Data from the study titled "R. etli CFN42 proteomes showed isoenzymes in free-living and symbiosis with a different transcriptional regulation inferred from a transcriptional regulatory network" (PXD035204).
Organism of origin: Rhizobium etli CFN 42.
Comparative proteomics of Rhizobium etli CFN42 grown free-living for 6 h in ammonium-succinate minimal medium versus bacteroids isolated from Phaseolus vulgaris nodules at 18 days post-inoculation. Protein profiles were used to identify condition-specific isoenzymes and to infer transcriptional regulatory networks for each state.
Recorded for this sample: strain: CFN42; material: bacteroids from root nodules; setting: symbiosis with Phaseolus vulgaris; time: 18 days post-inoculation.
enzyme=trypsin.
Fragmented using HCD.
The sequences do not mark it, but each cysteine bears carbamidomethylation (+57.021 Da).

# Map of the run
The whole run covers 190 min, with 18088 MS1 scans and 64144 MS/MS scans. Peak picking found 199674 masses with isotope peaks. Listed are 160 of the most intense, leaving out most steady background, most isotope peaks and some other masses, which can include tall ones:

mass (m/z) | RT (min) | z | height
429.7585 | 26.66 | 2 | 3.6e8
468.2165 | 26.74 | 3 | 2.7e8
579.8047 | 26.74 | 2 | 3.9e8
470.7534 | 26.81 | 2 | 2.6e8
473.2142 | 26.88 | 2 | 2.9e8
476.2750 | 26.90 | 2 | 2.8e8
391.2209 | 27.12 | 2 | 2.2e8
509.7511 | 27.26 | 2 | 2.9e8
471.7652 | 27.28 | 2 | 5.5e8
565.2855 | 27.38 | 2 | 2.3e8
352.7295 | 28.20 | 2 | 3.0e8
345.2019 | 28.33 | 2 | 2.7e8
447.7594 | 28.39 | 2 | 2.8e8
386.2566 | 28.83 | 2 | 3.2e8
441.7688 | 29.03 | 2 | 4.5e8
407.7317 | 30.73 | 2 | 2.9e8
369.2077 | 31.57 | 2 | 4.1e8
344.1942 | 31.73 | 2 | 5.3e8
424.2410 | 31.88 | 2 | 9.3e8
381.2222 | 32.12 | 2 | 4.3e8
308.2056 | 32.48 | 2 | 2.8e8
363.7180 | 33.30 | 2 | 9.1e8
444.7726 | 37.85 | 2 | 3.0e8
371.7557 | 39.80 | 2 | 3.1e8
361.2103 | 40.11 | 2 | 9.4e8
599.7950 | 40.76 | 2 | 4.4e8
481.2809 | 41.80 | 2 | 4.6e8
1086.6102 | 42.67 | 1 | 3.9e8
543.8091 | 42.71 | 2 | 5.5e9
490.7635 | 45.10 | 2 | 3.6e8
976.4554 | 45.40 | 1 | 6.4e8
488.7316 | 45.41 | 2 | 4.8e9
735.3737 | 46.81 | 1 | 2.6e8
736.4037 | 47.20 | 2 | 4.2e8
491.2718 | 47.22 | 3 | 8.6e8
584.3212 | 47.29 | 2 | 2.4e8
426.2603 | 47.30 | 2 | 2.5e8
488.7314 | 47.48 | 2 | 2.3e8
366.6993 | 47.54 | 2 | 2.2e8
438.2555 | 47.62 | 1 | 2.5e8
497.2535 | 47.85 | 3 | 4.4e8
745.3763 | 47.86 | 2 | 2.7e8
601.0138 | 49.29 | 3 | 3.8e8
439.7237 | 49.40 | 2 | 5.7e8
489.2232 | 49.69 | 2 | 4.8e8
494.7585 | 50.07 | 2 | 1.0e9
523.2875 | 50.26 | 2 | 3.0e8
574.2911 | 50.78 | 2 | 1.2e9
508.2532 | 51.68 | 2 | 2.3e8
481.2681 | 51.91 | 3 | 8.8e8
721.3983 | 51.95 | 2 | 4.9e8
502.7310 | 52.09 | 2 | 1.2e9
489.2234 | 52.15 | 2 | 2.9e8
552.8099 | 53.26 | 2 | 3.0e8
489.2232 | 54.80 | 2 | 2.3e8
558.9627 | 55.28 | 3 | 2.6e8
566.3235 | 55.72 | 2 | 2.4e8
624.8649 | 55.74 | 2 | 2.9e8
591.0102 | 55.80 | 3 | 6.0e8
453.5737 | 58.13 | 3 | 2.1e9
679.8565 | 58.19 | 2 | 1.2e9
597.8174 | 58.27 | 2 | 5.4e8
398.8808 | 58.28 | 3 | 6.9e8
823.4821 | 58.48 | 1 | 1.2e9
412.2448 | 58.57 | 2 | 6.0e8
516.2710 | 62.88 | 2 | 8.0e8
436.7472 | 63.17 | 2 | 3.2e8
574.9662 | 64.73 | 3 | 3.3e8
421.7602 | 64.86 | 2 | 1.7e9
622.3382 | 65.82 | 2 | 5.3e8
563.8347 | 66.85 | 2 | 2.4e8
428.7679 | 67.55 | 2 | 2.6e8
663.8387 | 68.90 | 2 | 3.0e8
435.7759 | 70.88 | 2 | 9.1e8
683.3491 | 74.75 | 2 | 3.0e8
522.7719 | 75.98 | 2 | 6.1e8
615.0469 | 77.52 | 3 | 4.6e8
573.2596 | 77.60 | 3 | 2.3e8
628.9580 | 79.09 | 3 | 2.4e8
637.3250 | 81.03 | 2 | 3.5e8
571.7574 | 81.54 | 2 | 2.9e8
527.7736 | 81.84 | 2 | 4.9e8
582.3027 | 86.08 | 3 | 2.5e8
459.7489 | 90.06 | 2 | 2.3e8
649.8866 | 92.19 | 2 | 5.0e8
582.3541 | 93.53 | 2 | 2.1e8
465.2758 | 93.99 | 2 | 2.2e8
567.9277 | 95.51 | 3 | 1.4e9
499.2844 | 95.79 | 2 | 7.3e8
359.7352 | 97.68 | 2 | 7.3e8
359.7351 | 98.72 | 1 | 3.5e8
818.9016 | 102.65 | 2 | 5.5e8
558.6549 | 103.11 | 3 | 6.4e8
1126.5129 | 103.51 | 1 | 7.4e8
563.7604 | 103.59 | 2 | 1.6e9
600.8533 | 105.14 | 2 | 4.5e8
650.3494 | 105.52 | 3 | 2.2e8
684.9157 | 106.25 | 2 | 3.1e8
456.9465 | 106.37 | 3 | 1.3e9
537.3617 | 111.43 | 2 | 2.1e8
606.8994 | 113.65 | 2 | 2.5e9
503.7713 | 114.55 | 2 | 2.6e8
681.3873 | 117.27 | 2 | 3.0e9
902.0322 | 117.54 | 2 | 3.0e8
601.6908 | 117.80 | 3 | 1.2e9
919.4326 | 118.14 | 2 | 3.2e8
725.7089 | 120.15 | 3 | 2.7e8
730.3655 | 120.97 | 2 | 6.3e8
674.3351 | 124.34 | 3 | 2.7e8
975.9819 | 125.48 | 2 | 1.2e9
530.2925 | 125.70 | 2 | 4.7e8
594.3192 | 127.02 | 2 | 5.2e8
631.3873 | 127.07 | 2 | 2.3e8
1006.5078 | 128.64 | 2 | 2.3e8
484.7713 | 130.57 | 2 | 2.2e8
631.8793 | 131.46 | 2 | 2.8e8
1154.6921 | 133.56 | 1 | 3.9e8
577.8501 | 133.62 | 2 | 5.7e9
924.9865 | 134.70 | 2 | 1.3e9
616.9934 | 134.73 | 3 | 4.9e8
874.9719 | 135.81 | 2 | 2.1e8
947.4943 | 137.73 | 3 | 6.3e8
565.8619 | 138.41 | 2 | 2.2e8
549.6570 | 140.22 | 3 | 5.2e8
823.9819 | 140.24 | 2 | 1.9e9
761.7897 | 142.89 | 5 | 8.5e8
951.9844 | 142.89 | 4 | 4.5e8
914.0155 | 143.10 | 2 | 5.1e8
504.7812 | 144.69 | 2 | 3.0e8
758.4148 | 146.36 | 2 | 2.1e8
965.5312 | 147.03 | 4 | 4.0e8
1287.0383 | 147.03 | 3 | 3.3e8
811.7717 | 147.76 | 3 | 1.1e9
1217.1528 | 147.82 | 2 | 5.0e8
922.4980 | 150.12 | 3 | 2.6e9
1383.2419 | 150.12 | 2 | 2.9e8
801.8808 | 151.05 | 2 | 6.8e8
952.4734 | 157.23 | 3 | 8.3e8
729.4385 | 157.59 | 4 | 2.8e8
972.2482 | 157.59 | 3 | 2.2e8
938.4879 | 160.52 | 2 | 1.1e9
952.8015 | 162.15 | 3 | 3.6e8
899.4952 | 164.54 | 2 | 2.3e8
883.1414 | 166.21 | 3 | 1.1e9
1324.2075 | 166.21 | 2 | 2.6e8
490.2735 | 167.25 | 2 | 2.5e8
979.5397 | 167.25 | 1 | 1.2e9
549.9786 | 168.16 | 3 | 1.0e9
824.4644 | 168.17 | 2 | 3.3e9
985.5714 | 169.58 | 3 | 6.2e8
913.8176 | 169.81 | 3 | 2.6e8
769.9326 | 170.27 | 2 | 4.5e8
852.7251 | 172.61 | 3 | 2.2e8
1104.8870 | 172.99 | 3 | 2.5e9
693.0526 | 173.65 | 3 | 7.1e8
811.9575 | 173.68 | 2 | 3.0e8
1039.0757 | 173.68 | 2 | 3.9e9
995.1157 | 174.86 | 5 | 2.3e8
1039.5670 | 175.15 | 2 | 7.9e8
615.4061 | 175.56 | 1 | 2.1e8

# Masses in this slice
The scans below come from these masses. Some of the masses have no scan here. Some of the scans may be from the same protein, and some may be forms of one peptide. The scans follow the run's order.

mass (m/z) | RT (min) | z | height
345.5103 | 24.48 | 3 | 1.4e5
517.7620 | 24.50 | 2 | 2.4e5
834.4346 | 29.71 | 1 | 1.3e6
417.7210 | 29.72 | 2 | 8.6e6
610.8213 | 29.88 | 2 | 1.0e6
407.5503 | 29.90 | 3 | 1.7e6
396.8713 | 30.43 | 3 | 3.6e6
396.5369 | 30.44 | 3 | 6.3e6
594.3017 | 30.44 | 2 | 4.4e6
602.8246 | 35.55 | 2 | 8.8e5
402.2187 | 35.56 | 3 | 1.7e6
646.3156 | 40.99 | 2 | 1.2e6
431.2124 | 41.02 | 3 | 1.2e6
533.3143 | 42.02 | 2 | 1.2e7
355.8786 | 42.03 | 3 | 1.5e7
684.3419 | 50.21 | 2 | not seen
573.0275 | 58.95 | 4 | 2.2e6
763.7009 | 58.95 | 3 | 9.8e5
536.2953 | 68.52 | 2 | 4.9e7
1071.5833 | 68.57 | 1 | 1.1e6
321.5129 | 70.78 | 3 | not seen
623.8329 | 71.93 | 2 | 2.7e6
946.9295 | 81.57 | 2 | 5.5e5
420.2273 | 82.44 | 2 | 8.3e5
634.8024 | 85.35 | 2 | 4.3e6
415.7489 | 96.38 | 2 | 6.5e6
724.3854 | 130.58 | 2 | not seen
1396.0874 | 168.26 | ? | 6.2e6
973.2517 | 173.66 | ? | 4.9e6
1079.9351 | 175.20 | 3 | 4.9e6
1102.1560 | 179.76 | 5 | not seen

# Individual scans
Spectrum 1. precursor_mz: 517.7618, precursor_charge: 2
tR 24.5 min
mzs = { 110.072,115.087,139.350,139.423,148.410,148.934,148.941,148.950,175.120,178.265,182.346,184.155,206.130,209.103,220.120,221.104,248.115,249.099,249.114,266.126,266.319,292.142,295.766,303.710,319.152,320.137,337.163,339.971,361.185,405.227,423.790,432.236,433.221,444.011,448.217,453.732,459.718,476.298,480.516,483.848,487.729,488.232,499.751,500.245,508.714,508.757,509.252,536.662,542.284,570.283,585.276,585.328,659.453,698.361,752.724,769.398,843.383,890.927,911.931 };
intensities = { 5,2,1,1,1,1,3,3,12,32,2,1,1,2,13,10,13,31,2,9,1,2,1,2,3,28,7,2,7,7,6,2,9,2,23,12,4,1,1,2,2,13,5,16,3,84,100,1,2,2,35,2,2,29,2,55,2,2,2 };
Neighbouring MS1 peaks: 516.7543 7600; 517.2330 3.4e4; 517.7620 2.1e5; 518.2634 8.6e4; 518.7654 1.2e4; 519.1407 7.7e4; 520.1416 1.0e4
Hits:
1. QHALHSGER - 99%
Source protein: Hypothetical conserved protein (RHE_CH04046, Q2K2Z6)
What each peak is: 175.120 y1, 361.185 y3, 448.217 y4, 585.276 y5, 698.361 y6, 769.398 y7, 453.732 y8^2+, 266.126 b2, 337.163 b3, 248.115 b2-H2O, 249.099 b2-NH3, 319.152 b3-H2O, 320.137 b3-NH3, 432.236 b4-H2O, 433.221 b4-NH3, 570.283 b5-NH3, 843.383 b8-NH3, 508.757 precursor-H2O^2+, 509.252 precursor-NH3^2+, 209.103 internal-HA, 110.072 immonium H

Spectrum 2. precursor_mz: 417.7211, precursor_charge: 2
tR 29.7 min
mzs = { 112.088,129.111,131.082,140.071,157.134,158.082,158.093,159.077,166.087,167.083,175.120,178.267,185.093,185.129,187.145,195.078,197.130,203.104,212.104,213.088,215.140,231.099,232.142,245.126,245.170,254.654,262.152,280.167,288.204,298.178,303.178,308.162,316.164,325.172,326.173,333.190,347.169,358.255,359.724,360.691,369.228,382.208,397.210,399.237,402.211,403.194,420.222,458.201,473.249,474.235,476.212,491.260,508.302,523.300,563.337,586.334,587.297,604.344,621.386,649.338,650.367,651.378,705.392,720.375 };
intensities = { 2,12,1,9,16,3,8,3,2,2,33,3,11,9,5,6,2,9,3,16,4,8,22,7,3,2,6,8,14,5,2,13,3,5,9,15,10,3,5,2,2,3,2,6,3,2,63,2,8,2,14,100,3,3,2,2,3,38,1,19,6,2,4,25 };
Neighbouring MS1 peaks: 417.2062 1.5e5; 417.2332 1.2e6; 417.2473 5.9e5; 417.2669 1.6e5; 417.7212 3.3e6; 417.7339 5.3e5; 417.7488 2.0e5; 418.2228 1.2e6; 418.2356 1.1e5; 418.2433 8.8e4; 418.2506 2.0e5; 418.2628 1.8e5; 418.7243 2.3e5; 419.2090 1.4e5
Hits:
1. ETIASASR - 99%
Source protein: Probable dihydroorotase protein (RHE_CH01641, Q2K9P6)
What each peak is: 175.120 y1, 262.152 y2, 333.190 y3, 420.222 y4, 491.260 y5, 604.344 y6, 705.392 y7, 231.099 b2, 158.093 y1-NH3, 245.126 y2-NH3, 316.164 y3-NH3, 402.211 y4-H2O, 403.194 y4-NH3, 473.249 y5-H2O, 474.235 y5-NH3, 586.334 y6-H2O, 213.088 b2-H2O, 326.173 b3-H2O, 397.210 b4-H2O, 203.104 a2, 131.082 internal-AS-CO, 157.134 internal-IA-CO, 159.077 internal-AS, 185.129 internal-IA, 187.145 internal-TI-CO, 197.130 internal-TI-H2O, 215.140 internal-TI, 112.088 immonium R-NH3

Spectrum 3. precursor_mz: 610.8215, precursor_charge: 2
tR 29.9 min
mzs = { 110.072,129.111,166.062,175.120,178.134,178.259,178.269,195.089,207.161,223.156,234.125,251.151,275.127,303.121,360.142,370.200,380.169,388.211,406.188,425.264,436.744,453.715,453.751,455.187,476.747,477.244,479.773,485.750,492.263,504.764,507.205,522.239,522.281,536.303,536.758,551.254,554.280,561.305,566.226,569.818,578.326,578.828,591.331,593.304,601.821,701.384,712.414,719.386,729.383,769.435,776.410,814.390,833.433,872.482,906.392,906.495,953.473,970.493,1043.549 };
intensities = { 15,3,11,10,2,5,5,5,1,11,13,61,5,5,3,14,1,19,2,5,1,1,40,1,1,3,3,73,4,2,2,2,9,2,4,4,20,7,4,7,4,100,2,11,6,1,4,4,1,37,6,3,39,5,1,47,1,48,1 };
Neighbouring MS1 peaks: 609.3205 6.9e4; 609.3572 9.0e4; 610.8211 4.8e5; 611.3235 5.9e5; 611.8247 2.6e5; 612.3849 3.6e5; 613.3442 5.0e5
Hits:
1. LHHGGQVGLM[Oxidation]R - 99%
Source protein: Probable dihydroorotase protein (RHE_CH01641, Q2K9P6)
What each peak is: 175.120 y1, 492.263 y4, 591.331 y5, 719.386 y6, 776.410 y7, 833.433 y8, 970.493 y9, 485.750 y9^2+, 554.280 y10^2+, 251.151 b2, 388.211 b3, 729.383 b7, 712.414 y7-CH4SO, 769.435 y8-CH4SO, 906.495 y9-CH4SO, 953.473 y9-NH3, 453.751 y9-CH4SO^2+, 1043.549 y10-CH4SO, 522.281 y10-CH4SO^2+, 370.200 b3-H2O, 223.156 a2, 701.384 a7, 601.821 precursor-H2O^2+, 195.089 internal-HG, 275.127 internal-HH, 380.169 internal-HGGQ, 110.072 immonium H

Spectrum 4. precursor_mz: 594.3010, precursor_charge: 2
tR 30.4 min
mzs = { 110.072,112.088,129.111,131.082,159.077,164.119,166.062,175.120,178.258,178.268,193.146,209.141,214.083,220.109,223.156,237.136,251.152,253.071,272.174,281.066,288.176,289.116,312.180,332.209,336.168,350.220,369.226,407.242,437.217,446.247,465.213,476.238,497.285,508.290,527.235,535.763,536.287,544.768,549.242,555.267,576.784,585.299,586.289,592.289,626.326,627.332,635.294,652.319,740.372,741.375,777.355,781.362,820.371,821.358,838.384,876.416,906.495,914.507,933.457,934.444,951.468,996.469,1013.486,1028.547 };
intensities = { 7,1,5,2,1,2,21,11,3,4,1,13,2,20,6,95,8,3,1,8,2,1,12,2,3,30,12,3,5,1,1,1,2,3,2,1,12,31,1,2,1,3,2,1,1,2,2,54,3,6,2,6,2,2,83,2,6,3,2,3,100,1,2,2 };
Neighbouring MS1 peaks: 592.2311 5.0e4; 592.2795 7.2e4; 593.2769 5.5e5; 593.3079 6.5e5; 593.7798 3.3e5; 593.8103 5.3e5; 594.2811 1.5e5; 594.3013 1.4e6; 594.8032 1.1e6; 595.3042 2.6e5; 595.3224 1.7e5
Hits:
1. VHIGEPGGEHR - 99%
Source protein: Probable dihydroorotase protein (RHE_CH01641, Q2K9P6)
What each peak is: 175.120 y1, 312.180 y2, 555.267 y5, 652.319 y6, 781.362 y7, 838.384 y8, 951.468 y9, 476.238 y9^2+, 544.768 y10^2+, 237.136 b2, 350.220 b3, 407.242 b4, 536.287 b5, 1013.486 b10, 635.294 y6-NH3, 820.371 y8-H2O, 821.358 y8-NH3, 933.457 y9-H2O, 934.444 y9-NH3, 535.763 y10-H2O^2+, 332.209 b3-H2O, 209.141 a2, 508.290 a5, 585.299 precursor-H2O^2+, 223.156 internal-HI-CO, 251.152 internal-HI, 437.217 internal-HIGE, 110.072 immonium H, 112.088 immonium R-NH3

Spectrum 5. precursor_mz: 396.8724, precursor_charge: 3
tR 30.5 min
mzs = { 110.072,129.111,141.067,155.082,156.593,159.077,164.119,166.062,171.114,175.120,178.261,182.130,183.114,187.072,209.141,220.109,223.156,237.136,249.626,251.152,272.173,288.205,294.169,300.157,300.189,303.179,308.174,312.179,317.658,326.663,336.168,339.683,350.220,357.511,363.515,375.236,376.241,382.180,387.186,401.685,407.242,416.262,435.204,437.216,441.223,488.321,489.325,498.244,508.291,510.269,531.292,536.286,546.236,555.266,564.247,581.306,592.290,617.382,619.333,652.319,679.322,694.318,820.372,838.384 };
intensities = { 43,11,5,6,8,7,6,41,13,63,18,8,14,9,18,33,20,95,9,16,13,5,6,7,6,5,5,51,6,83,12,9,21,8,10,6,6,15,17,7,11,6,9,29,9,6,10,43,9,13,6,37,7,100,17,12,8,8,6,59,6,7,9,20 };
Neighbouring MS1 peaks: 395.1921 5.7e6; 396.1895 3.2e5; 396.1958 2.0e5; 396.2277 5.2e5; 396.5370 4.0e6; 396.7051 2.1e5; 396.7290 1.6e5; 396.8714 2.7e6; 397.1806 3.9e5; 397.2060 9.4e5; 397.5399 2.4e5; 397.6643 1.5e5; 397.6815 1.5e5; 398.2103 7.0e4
Hits:
1. VHIGEPGGEHR isolated at M+1 - 99%
Source protein: Probable dihydroorotase protein (RHE_CH01641, Q2K9P6)
What each peak is: 175.120 y1, 312.179 y2, 156.593 y2^2+, 441.223 y3, 498.244 y4, 249.626 y4^2+, 555.266 y5, 652.319 y6, 326.663 y6^2+, 838.384 y8, 363.515 y10^3+, 237.136 b2, 350.220 b3, 407.242 b4, 536.286 b5, 294.169 y2-H2O, 317.658 y6-H2O^2+, 382.180 y7-H2O^2+, 820.372 y8-H2O, 209.141 a2, 508.291 a5, 155.082 internal-PG, 159.077 internal-GE-CO, 171.114 internal-IG, 187.072 internal-GE, 223.156 internal-HI-CO, 251.152 internal-HI, 300.157 internal-IGE, 308.174 internal-HIG, 437.216 internal-HIGE, 110.072 immonium H

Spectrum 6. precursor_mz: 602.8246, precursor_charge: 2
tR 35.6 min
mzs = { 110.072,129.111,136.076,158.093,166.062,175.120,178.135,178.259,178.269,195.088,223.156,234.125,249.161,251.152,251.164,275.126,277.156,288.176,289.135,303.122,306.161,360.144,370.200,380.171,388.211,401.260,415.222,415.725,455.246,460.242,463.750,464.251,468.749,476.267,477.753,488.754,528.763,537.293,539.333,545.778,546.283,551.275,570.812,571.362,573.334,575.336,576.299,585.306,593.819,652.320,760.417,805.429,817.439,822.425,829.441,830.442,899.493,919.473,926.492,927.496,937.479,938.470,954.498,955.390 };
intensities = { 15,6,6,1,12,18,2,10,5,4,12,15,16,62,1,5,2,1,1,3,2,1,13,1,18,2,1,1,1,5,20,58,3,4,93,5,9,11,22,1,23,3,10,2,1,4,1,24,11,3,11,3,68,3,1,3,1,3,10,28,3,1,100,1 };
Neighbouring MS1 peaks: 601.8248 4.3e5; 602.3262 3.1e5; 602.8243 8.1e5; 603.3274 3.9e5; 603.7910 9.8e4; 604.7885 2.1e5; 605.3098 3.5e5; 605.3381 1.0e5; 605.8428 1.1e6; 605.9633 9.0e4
Against scan 3, the neutral mass is about 15.99 Da lighter. The peaks in common include scan 3's b2, b3 and y1. Moved by the same mass: that scan's y4 to 476.267, y5 to 575.336, y7 to 760.417, y8 to 817.439, y9 to 954.498.
Hits:
1. LHHGGQVGLMR - 99%
Source protein: Probable dihydroorotase protein (RHE_CH01641, Q2K9P6)
What each peak is: 175.120 y1, 306.161 y2, 476.267 y4, 575.336 y5, 760.417 y7, 817.439 y8, 954.498 y9, 477.753 y9^2+, 546.283 y10^2+, 251.152 b2, 388.211 b3, 899.493 b9, 158.093 y1-NH3, 289.135 y2-NH3, 937.479 y9-NH3, 370.200 b3-H2O, 223.156 a2, 593.819 precursor-H2O^2+, 195.088 internal-HG, 275.126 internal-HH, 380.171 internal-HGGQ, 110.072 immonium H
Further peaks fit a co-eluting peptide: DNGPGIDPQHR (2+), giving 537.293 y4, 652.320 y5, 822.425 y7, 919.473 y8

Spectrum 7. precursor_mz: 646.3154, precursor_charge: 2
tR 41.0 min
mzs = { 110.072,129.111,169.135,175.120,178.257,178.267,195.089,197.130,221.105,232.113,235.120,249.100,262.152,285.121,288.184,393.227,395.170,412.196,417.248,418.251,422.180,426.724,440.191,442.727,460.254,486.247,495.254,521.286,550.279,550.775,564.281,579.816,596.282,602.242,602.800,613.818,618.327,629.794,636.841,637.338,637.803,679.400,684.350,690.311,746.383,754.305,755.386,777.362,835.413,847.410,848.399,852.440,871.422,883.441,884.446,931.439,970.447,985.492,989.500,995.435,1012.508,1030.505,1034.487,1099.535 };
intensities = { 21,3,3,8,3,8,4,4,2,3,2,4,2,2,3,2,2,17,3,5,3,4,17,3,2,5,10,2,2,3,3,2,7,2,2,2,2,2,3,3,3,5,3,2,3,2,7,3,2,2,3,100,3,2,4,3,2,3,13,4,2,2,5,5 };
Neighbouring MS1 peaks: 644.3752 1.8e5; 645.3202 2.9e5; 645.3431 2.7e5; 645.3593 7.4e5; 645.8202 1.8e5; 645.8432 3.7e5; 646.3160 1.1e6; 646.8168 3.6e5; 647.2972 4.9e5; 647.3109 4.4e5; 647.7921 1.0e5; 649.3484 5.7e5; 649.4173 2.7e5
Hits:
1. SSQHPAYQAFR - 99%
Source protein: Hypothetical conserved protein (RHE_CH02496, Q2K7B3)
What each peak is: 175.120 y1, 393.227 y3, 521.286 y4, 684.350 y5, 755.386 y6, 852.440 y7, 426.724 y7^2+, 989.500 y8, 495.254 y8^2+, 602.800 y10^2+, 440.191 b4, 970.447 b9, 835.413 y7-NH3, 550.775 y9-NH3^2+, 285.121 b3-H2O, 422.180 b4-H2O, 412.196 a4, 637.803 precursor-NH3^2+, 235.120 internal-HP, 110.072 immonium H

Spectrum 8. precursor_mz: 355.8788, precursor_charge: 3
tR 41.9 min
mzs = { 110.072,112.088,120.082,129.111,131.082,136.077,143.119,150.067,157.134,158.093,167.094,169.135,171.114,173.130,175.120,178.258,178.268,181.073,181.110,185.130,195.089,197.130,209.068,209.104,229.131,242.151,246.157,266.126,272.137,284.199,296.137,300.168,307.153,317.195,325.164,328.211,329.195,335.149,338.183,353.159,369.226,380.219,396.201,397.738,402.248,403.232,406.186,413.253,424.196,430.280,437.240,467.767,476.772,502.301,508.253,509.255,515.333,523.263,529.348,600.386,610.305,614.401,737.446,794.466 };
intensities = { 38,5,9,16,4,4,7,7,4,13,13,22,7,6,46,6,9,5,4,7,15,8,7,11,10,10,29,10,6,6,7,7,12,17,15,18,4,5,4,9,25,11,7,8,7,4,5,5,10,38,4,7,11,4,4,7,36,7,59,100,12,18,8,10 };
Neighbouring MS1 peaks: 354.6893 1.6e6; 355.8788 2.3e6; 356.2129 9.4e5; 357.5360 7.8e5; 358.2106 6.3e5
Hits:
1. LGTGHAVLAAR - 99%
Source protein: Bifunctional protein GlmU (glmU, Q2K8G2)
What each peak is: 175.120 y1, 246.157 y2, 317.195 y3, 430.280 y4, 529.348 y5, 600.386 y6, 737.446 y7, 369.226 y7^2+, 794.466 y8, 397.738 y8^2+, 476.772 y10^2+, 171.114 b2, 158.093 y1-NH3, 229.131 y2-NH3, 300.168 y3-NH3, 413.253 y4-NH3, 467.767 y10-H2O^2+, 143.119 a2, 157.134 internal-LA-CO, 167.094 internal-GH-CO, 181.110 internal-HA-CO, 185.130 internal-LA, 195.089 internal-GH, 209.104 internal-HA, 266.126 internal-GHA, 284.199 internal-AVL, 296.137 internal-TGH, 353.159 internal-GTGH, 110.072 immonium H, 112.088 immonium R-NH3

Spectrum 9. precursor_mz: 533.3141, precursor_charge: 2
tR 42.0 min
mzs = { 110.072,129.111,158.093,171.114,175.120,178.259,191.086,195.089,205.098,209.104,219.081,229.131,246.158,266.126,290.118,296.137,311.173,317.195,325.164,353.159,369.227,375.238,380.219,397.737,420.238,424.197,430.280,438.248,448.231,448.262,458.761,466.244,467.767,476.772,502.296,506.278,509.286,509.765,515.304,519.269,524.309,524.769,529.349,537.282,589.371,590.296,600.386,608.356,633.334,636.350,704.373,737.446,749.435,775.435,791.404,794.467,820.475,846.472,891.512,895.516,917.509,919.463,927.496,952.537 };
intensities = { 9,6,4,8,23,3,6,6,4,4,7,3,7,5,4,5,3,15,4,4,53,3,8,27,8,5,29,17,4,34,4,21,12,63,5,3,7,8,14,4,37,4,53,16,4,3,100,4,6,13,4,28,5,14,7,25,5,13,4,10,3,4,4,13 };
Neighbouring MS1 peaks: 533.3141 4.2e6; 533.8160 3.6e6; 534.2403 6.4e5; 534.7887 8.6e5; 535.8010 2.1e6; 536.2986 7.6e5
The same neutral mass as scan 8, at another charge and at about the same time. Recurring here: that scan's y4, y5, y6, y7, y7^2+, y8, y8^2+ and y10^2+.
Hits:
1. LGTGHAVLAAR - 99%
Source protein: Bifunctional protein GlmU (glmU, Q2K8G2)
What each peak is: 175.120 y1, 246.158 y2, 317.195 y3, 430.280 y4, 529.349 y5, 600.386 y6, 737.446 y7, 369.227 y7^2+, 794.467 y8, 397.737 y8^2+, 895.516 y9, 448.262 y9^2+, 952.537 y10, 476.772 y10^2+, 171.114 b2, 466.244 b5, 537.282 b6, 636.350 b7, 749.435 b8, 820.475 b9, 891.512 b10, 158.093 y1-NH3, 229.131 y2-NH3, 467.767 y10-H2O^2+, 311.173 b4-H2O, 448.231 b5-H2O, 519.269 b6-H2O, 438.248 a5, 509.286 a6, 608.356 a7, 524.309 precursor-H2O^2+, 195.089 internal-GH, 209.104 internal-HA, 266.126 internal-GHA, 296.137 internal-TGH, 353.159 internal-GTGH, 110.072 immonium H
Further peaks fit a co-eluting peptide: M[Oxidation]AAGETTVIR (2+), giving 219.081 b2, 290.118 b3, 589.371 y5, 775.435 y7, 846.472 y8, 917.509 y9

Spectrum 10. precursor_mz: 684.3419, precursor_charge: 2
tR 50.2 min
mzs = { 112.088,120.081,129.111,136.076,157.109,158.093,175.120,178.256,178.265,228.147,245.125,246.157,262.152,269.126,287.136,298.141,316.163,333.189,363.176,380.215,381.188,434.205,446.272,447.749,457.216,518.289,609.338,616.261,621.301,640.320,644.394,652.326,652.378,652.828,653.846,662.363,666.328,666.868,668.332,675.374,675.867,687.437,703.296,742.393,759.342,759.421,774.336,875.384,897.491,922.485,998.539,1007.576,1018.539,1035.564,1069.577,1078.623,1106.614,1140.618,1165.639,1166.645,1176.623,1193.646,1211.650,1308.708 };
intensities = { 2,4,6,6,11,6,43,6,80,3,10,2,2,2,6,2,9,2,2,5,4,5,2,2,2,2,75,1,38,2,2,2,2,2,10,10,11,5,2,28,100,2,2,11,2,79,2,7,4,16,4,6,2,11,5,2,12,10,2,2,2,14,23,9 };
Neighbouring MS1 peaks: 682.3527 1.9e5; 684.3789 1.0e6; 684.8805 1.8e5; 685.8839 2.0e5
Hits: not identified

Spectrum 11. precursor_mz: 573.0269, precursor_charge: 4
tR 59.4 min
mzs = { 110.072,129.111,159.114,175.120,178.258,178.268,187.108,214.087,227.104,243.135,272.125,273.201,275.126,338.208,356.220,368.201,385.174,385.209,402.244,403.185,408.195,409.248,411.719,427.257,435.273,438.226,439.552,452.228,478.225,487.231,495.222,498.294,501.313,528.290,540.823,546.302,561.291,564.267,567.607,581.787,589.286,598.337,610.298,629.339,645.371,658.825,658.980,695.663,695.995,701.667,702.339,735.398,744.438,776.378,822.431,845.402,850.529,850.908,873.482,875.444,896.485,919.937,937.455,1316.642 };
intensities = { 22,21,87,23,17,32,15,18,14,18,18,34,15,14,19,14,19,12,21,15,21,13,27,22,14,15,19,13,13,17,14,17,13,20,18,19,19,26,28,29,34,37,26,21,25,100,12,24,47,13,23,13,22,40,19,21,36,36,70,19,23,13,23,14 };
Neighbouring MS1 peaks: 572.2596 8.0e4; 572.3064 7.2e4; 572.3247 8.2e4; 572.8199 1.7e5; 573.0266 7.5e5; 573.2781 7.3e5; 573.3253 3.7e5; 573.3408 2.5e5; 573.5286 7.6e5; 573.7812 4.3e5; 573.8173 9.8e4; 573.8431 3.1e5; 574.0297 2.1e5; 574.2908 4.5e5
Hits:
1. SVQHHPEASPGPQDSHYLFR - 99%
Source protein: Carbamoyl phosphate synthase small chain (carA, Q2K612)
What each peak is: 175.120 y1, 435.273 y3, 598.337 y4, 735.398 y5, 368.201 y5^2+, 822.431 y6, 411.719 y6^2+, 937.455 y7, 581.787 y9^2+, 610.298 y10^2+, 1316.642 y11, 658.825 y11^2+, 439.552 y11^3+, 702.339 y12^2+, 850.908 y15^2+, 567.607 y15^3+, 658.980 y17^3+, 701.667 y18^3+, 187.108 b2, 452.228 b4, 589.286 b5, 408.195 b7^2+, 487.231 b9^2+, 564.267 b11^2+, 478.225 b9-H2O^2+, 159.114 a2, 561.291 a5, 227.104 internal-PE, 275.126 internal-HH, 385.174 internal-PEAS, 403.185 internal-QHH, 495.222 internal-PGPQD, 110.072 immonium H

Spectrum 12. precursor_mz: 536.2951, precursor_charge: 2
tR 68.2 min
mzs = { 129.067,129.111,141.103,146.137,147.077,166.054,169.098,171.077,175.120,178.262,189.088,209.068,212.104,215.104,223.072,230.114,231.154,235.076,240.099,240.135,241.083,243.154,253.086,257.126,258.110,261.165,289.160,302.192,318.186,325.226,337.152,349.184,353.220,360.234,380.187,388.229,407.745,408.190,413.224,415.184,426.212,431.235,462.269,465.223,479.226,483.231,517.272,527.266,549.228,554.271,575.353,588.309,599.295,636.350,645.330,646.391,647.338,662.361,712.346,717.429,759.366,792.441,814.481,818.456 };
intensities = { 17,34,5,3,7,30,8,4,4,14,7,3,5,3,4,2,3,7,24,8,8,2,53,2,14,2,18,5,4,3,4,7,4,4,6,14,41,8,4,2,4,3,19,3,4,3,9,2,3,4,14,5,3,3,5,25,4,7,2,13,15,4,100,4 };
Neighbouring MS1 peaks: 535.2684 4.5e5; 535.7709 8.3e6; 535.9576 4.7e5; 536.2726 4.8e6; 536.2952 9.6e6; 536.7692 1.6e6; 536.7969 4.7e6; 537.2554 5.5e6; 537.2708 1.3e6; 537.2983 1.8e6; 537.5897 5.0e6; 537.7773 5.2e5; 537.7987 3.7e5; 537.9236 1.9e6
Hits:
1. EQPAAILSSR - 99%
Source protein: Trigger factor (tig, Q2K952)
What each peak is: 175.120 y1, 349.184 y3, 462.269 y4, 575.353 y5, 646.391 y6, 717.429 y7, 814.481 y8, 407.745 y8^2+, 258.110 b2, 240.099 b2-H2O, 241.083 b2-NH3, 337.152 b3-H2O, 408.190 b4-H2O, 479.226 b5-H2O, 230.114 a2, 141.103 internal-PA-CO, 169.098 internal-PA, 240.135 internal-PAA, 353.220 internal-PAAI

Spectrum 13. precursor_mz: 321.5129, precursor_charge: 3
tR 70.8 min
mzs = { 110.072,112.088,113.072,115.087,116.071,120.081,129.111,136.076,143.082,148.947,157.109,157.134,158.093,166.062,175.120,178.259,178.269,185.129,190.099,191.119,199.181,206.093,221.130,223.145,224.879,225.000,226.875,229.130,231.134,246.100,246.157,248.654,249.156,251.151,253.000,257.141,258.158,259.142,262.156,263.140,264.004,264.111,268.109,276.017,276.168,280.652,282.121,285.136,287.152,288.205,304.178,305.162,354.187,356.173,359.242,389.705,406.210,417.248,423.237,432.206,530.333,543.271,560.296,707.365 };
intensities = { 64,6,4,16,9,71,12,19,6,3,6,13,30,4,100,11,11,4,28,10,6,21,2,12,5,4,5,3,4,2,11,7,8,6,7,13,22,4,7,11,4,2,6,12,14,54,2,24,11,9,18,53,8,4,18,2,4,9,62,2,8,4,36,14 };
Hits:
1. LAAFHFTR - 99%
Source protein: Hypothetical conserved protein (RHE_CH04046, Q2K2Z6)
What each peak is: 175.120 y1, 276.168 y2, 423.237 y3, 560.296 y4, 280.652 y4^2+, 707.365 y5, 354.187 y5^2+, 389.705 y6^2+, 185.129 b2, 157.109 y1-H2O, 158.093 y1-NH3, 258.158 y2-H2O, 259.142 y2-NH3, 406.210 y3-NH3, 543.271 y4-NH3, 157.134 a2, 115.087 internal-AA-CO, 143.082 internal-AA, 257.141 internal-FH-CO, 285.136 internal-FH, 356.173 internal-AFH, 432.206 internal-FHF, 110.072 immonium H, 112.088 immonium R-NH3, 120.081 immonium F

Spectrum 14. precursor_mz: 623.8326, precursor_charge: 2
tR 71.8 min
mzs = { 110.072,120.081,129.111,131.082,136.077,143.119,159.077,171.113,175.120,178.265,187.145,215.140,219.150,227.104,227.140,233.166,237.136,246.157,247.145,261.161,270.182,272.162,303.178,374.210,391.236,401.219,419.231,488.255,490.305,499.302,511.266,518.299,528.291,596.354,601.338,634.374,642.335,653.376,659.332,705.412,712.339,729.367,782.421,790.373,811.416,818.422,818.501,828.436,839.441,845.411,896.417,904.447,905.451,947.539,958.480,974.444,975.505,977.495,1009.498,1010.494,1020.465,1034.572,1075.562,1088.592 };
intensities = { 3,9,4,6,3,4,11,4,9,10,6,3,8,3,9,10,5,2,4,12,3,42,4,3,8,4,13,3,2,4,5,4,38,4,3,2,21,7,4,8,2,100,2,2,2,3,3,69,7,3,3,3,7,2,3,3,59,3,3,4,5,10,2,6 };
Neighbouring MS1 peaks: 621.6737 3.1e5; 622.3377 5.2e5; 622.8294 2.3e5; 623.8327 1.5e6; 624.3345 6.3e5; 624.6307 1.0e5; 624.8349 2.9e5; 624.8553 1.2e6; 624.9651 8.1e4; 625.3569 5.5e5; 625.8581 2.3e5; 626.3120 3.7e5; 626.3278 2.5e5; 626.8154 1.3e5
Hits:
1. SALFVSNPQQR - 99%
Source protein: Peptide methionine sulfoxide reductase MsrA (msrAe, Q2K004)
What each peak is: 175.120 y1, 303.178 y2, 528.291 y4, 642.335 y5, 729.367 y6, 828.436 y7, 975.505 y8, 488.255 y8^2+, 1088.592 y9, 159.077 b2, 272.162 b3, 419.231 b4, 518.299 b5, 511.266 y4-NH3, 712.339 y6-NH3, 811.416 y7-NH3, 958.480 y8-NH3, 401.219 b4-H2O, 131.082 a2, 391.236 a4, 490.305 a5, 219.150 internal-FV-CO, 233.166 internal-LF-CO, 247.145 internal-FV, 261.161 internal-LF, 120.081 immonium F

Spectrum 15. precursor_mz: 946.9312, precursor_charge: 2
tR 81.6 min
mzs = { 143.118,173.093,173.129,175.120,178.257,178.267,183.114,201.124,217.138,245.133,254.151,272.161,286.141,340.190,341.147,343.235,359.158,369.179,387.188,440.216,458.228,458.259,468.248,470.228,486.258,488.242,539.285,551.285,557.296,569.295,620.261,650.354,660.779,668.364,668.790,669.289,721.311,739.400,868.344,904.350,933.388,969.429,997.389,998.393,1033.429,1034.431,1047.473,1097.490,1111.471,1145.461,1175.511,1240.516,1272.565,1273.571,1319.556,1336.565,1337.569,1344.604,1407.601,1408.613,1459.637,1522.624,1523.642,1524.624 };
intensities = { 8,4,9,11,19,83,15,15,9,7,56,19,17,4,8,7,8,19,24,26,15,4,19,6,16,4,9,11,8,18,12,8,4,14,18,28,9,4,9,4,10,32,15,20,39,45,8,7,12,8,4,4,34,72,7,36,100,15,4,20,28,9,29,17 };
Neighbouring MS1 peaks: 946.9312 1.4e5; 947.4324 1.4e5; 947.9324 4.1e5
Hits:
1. VTAVDAPEIEM[Oxidation]TGCNNR - 99%
Source protein: Bifunctional protein GlmU (glmU, Q2K8G2)
What each peak is: 175.120 y1, 620.261 y5, 721.311 y6, 868.344 y7, 997.389 y8, 1336.565 y11, 668.790 y11^2+, 1407.601 y12, 1522.624 y13, 201.124 b2, 272.161 b3, 486.258 b5, 557.296 b6, 933.388 y8-CH4SO, 1175.511 y10-CH4SO, 1272.565 y11-CH4SO, 1319.556 y11-NH3, 183.114 b2-H2O, 254.151 b3-H2O, 468.248 b5-H2O, 539.285 b6-H2O, 173.129 a2, 286.141 internal-AVD, 340.190 internal-PEI, 387.188 internal-TAVD, 669.289 y11^2+ iso1

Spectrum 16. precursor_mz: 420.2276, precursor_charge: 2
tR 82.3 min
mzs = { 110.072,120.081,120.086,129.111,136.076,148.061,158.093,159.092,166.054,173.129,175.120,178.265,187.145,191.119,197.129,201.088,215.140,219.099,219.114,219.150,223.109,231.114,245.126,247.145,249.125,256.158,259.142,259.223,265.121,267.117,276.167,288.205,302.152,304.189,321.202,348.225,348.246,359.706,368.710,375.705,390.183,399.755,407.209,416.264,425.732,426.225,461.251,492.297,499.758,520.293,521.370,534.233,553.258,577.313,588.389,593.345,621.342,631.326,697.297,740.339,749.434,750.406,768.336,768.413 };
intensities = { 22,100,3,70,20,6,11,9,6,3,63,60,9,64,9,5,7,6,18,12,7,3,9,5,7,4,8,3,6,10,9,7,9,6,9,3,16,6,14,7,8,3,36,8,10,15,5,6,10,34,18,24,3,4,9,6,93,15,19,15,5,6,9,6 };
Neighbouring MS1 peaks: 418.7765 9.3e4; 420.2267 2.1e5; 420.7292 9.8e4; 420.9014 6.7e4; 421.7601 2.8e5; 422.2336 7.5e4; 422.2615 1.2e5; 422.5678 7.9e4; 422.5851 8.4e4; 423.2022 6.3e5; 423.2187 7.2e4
Hits:
1. AFTLMTR - 50%
2. AFTIMTR - 50%
Source protein: Amino acid ABC transporter, substrate-binding protein (RHE_CH02495, Q2K7B4)
What each peak is under the best match: 175.120 y1, 276.167 y2, 407.209 y3, 520.293 y4, 621.342 y5, 768.413 y6, 219.114 b2, 158.093 y1-NH3, 259.142 y2-NH3, 390.183 y3-NH3, 750.406 y6-H2O, 375.705 y6-H2O^2+, 302.152 b3-H2O, 191.119 a2, 187.145 internal-TL-CO, 197.129 internal-TL-H2O, 215.140 internal-TL, 231.114 internal-FT-H2O, 249.125 internal-FT, 120.081 immonium F

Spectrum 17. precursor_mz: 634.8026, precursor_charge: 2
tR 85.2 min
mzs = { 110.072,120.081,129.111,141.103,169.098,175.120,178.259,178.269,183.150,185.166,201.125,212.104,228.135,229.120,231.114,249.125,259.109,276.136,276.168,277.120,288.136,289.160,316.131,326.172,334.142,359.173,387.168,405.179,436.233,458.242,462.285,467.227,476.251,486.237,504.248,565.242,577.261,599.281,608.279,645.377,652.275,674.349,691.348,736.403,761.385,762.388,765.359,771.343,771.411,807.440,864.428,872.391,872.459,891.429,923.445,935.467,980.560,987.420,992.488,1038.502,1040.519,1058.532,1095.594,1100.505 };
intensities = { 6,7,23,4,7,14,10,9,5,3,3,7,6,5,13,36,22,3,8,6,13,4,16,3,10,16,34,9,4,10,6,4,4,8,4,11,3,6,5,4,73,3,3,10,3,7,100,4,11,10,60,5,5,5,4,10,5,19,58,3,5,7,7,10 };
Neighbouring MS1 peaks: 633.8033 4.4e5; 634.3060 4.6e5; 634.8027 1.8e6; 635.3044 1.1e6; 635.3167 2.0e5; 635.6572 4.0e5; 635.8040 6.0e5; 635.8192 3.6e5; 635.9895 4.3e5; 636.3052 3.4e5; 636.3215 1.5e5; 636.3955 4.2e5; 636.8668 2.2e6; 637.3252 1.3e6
Hits:
1. EFGAVISCETR - 99%
Source protein: Probable dihydroorotase protein (RHE_CH01641, Q2K9P6)
What each peak is: 175.120 y1, 276.168 y2, 565.242 y4, 652.275 y5, 765.359 y6, 864.428 y7, 935.467 y8, 992.488 y9, 277.120 b2, 334.142 b3, 405.179 b4, 504.248 b5, 259.109 b2-H2O, 316.131 b3-H2O, 387.168 b4-H2O, 486.237 b5-H2O, 249.125 a2, 476.251 a5, 201.125 internal-IS, 228.135 internal-GAV, 276.136 internal-FGA, 120.081 immonium F

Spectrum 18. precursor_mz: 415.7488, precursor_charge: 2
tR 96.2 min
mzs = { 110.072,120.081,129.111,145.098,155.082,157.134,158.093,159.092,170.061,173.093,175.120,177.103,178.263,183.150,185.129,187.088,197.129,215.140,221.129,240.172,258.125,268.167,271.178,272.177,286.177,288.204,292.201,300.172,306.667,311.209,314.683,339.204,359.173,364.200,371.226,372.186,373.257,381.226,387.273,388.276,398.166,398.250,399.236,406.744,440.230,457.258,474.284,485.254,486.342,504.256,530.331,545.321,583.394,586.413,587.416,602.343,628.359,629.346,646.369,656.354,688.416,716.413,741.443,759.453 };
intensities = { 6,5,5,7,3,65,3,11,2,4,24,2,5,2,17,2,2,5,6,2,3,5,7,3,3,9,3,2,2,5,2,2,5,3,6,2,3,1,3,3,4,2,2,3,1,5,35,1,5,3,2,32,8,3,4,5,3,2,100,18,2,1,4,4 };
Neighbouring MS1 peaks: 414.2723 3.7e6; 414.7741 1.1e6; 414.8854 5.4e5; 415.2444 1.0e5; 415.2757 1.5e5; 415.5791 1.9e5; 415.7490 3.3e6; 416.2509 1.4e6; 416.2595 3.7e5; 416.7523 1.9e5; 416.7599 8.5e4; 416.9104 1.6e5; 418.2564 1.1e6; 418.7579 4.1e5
Hits:
1. ALTAWIR - 99%
Source protein: Carbamoyl phosphate synthase small chain (carA, Q2K612)
What each peak is: 175.120 y1, 288.204 y2, 474.284 y3, 545.321 y4, 646.369 y5, 759.453 y6, 185.129 b2, 286.177 b3, 158.093 y1-NH3, 271.178 y2-NH3, 457.258 y3-NH3, 628.359 y5-H2O, 629.346 y5-NH3, 314.683 y5-H2O^2+, 741.443 y6-H2O, 371.226 y6-H2O^2+, 268.167 b3-H2O, 339.204 b4-H2O, 157.134 a2, 406.744 precursor-H2O^2+, 145.098 internal-TA-CO, 155.082 internal-TA-H2O, 173.093 internal-TA, 197.129 internal-LT-H2O, 215.140 internal-LT, 258.125 internal-AW, 272.177 internal-WI-CO, 300.172 internal-WI, 359.173 internal-TAW, 159.092 immonium W

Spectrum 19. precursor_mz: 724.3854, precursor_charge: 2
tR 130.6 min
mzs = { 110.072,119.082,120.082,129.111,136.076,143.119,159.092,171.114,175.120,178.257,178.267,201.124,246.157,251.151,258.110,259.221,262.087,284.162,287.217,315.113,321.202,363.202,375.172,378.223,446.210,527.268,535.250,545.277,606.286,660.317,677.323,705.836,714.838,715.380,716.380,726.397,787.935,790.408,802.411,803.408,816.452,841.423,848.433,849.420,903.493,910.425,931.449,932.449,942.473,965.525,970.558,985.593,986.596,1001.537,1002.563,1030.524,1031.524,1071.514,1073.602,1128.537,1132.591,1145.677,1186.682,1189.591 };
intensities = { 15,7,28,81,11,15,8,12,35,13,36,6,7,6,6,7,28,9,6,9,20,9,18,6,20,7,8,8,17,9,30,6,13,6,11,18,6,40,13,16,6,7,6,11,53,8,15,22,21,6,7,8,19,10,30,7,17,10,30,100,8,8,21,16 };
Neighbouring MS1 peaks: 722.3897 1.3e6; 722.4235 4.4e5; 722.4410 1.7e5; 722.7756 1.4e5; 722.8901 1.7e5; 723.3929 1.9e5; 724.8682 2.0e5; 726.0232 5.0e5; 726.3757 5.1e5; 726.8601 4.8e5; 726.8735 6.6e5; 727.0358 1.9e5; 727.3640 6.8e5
Hits:
1. TCLAVILAAGDSTR - 99%
Source protein: Bifunctional protein GlmU (glmU, Q2K8G2)
What each peak is: 175.120 y1, 363.202 y3, 535.250 y5, 606.286 y6, 677.323 y7, 790.408 y8, 903.493 y9, 1002.563 y10, 1073.602 y11, 1186.682 y12, 262.087 b2, 375.172 b3, 446.210 b4, 545.277 b5, 527.268 b5-H2O, 715.380 precursor-H2O^2+

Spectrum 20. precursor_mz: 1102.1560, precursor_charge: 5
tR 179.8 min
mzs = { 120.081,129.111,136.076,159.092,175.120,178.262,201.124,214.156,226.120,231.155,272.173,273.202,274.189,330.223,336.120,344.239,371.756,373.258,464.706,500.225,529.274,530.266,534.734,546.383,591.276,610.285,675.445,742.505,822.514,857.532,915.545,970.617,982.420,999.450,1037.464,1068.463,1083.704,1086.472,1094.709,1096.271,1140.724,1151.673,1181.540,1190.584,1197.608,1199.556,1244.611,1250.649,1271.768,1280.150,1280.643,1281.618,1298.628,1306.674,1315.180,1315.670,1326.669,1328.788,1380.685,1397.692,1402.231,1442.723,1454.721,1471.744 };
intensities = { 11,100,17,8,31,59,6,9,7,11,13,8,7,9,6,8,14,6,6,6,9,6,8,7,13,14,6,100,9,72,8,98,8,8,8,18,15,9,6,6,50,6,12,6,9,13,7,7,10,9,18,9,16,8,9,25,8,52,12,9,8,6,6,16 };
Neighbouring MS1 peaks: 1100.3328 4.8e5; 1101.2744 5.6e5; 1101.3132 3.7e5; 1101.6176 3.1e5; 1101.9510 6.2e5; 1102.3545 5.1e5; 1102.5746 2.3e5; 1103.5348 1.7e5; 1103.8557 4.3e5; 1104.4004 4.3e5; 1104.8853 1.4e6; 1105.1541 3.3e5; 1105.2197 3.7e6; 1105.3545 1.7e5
Hits: unidentified

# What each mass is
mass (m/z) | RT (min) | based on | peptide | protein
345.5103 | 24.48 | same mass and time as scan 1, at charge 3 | QHALHSGER | Hypothetical conserved protein (Q2K2Z6)
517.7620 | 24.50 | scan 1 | QHALHSGER | Hypothetical conserved protein (Q2K2Z6)
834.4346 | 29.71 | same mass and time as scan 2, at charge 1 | ETIASASR | Probable dihydroorotase protein (Q2K9P6)
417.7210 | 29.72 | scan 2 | ETIASASR | Probable dihydroorotase protein (Q2K9P6)
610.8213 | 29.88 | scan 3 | LHHGGQVGLM[Oxidation]R | Probable dihydroorotase protein (Q2K9P6)
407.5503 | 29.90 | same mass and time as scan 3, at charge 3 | LHHGGQVGLM[Oxidation]R | Probable dihydroorotase protein (Q2K9P6)
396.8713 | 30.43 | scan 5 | VHIGEPGGEHR isolated at M+1 | Probable dihydroorotase protein (Q2K9P6)
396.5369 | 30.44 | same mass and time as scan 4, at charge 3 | VHIGEPGGEHR | Probable dihydroorotase protein (Q2K9P6)
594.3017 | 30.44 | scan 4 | VHIGEPGGEHR | Probable dihydroorotase protein (Q2K9P6)
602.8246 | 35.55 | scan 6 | LHHGGQVGLMR | Probable dihydroorotase protein (Q2K9P6)
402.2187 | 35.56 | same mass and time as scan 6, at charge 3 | LHHGGQVGLMR | Probable dihydroorotase protein (Q2K9P6)
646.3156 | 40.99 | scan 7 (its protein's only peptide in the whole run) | SSQHPAYQAFR | Hypothetical conserved protein (Q2K7B3) (rests on one peptide)
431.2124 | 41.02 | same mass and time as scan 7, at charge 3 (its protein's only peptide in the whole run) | SSQHPAYQAFR | Hypothetical conserved protein (Q2K7B3) (rests on one peptide)
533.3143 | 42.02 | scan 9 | LGTGHAVLAAR | glmU
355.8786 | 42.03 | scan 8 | LGTGHAVLAAR | glmU
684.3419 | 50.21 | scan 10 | unassigned | -
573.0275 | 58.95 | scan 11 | SVQHHPEASPGPQDSHYLFR | carA
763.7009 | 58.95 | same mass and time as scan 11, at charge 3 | SVQHHPEASPGPQDSHYLFR | carA
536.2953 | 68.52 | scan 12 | EQPAAILSSR | tig
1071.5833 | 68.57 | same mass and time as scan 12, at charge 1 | EQPAAILSSR | tig
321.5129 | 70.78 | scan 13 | LAAFHFTR | Hypothetical conserved protein (Q2K2Z6)
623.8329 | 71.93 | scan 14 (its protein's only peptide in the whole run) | SALFVSNPQQR | msrAe (rests on one peptide)
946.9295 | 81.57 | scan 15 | VTAVDAPEIEM[Oxidation]TGCNNR | glmU
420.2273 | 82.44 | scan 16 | AFTLMTR (I or L uncertain) | Amino acid ABC transporter, substrate-binding protein (Q2K7B4)
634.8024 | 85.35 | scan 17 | EFGAVISCETR | Probable dihydroorotase protein (Q2K9P6)
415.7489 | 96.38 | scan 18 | ALTAWIR | carA
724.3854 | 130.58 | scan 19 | TCLAVILAAGDSTR | glmU
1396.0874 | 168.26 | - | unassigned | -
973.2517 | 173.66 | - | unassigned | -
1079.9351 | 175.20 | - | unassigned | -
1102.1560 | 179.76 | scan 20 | unassigned | -

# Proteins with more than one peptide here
- Scans 1 and 13: 2 peptides of Hypothetical conserved protein (RHE_CH04046, Q2K2Z6). These scans cover residues 15-23 and 199-206 of its 320 residues.
- Scans 2, 3, 4, 5, 6 and 17: 4 peptides of Probable dihydroorotase protein (RHE_CH01641, Q2K9P6). These scans cover residues 67-85, 177-187 and 344-354 of its 429 residues.
- Scans 8, 9, 15 and 19: 3 peptides of Bifunctional protein GlmU (glmU, Q2K8G2). These scans cover residues 4-17, 81-91 and 215-231 of its 453 residues.
- Scans 11 and 18: 2 peptides of Carbamoyl phosphate synthase small chain (carA, Q2K612). These scans cover residues 130-136 and 364-383 of its 401 residues.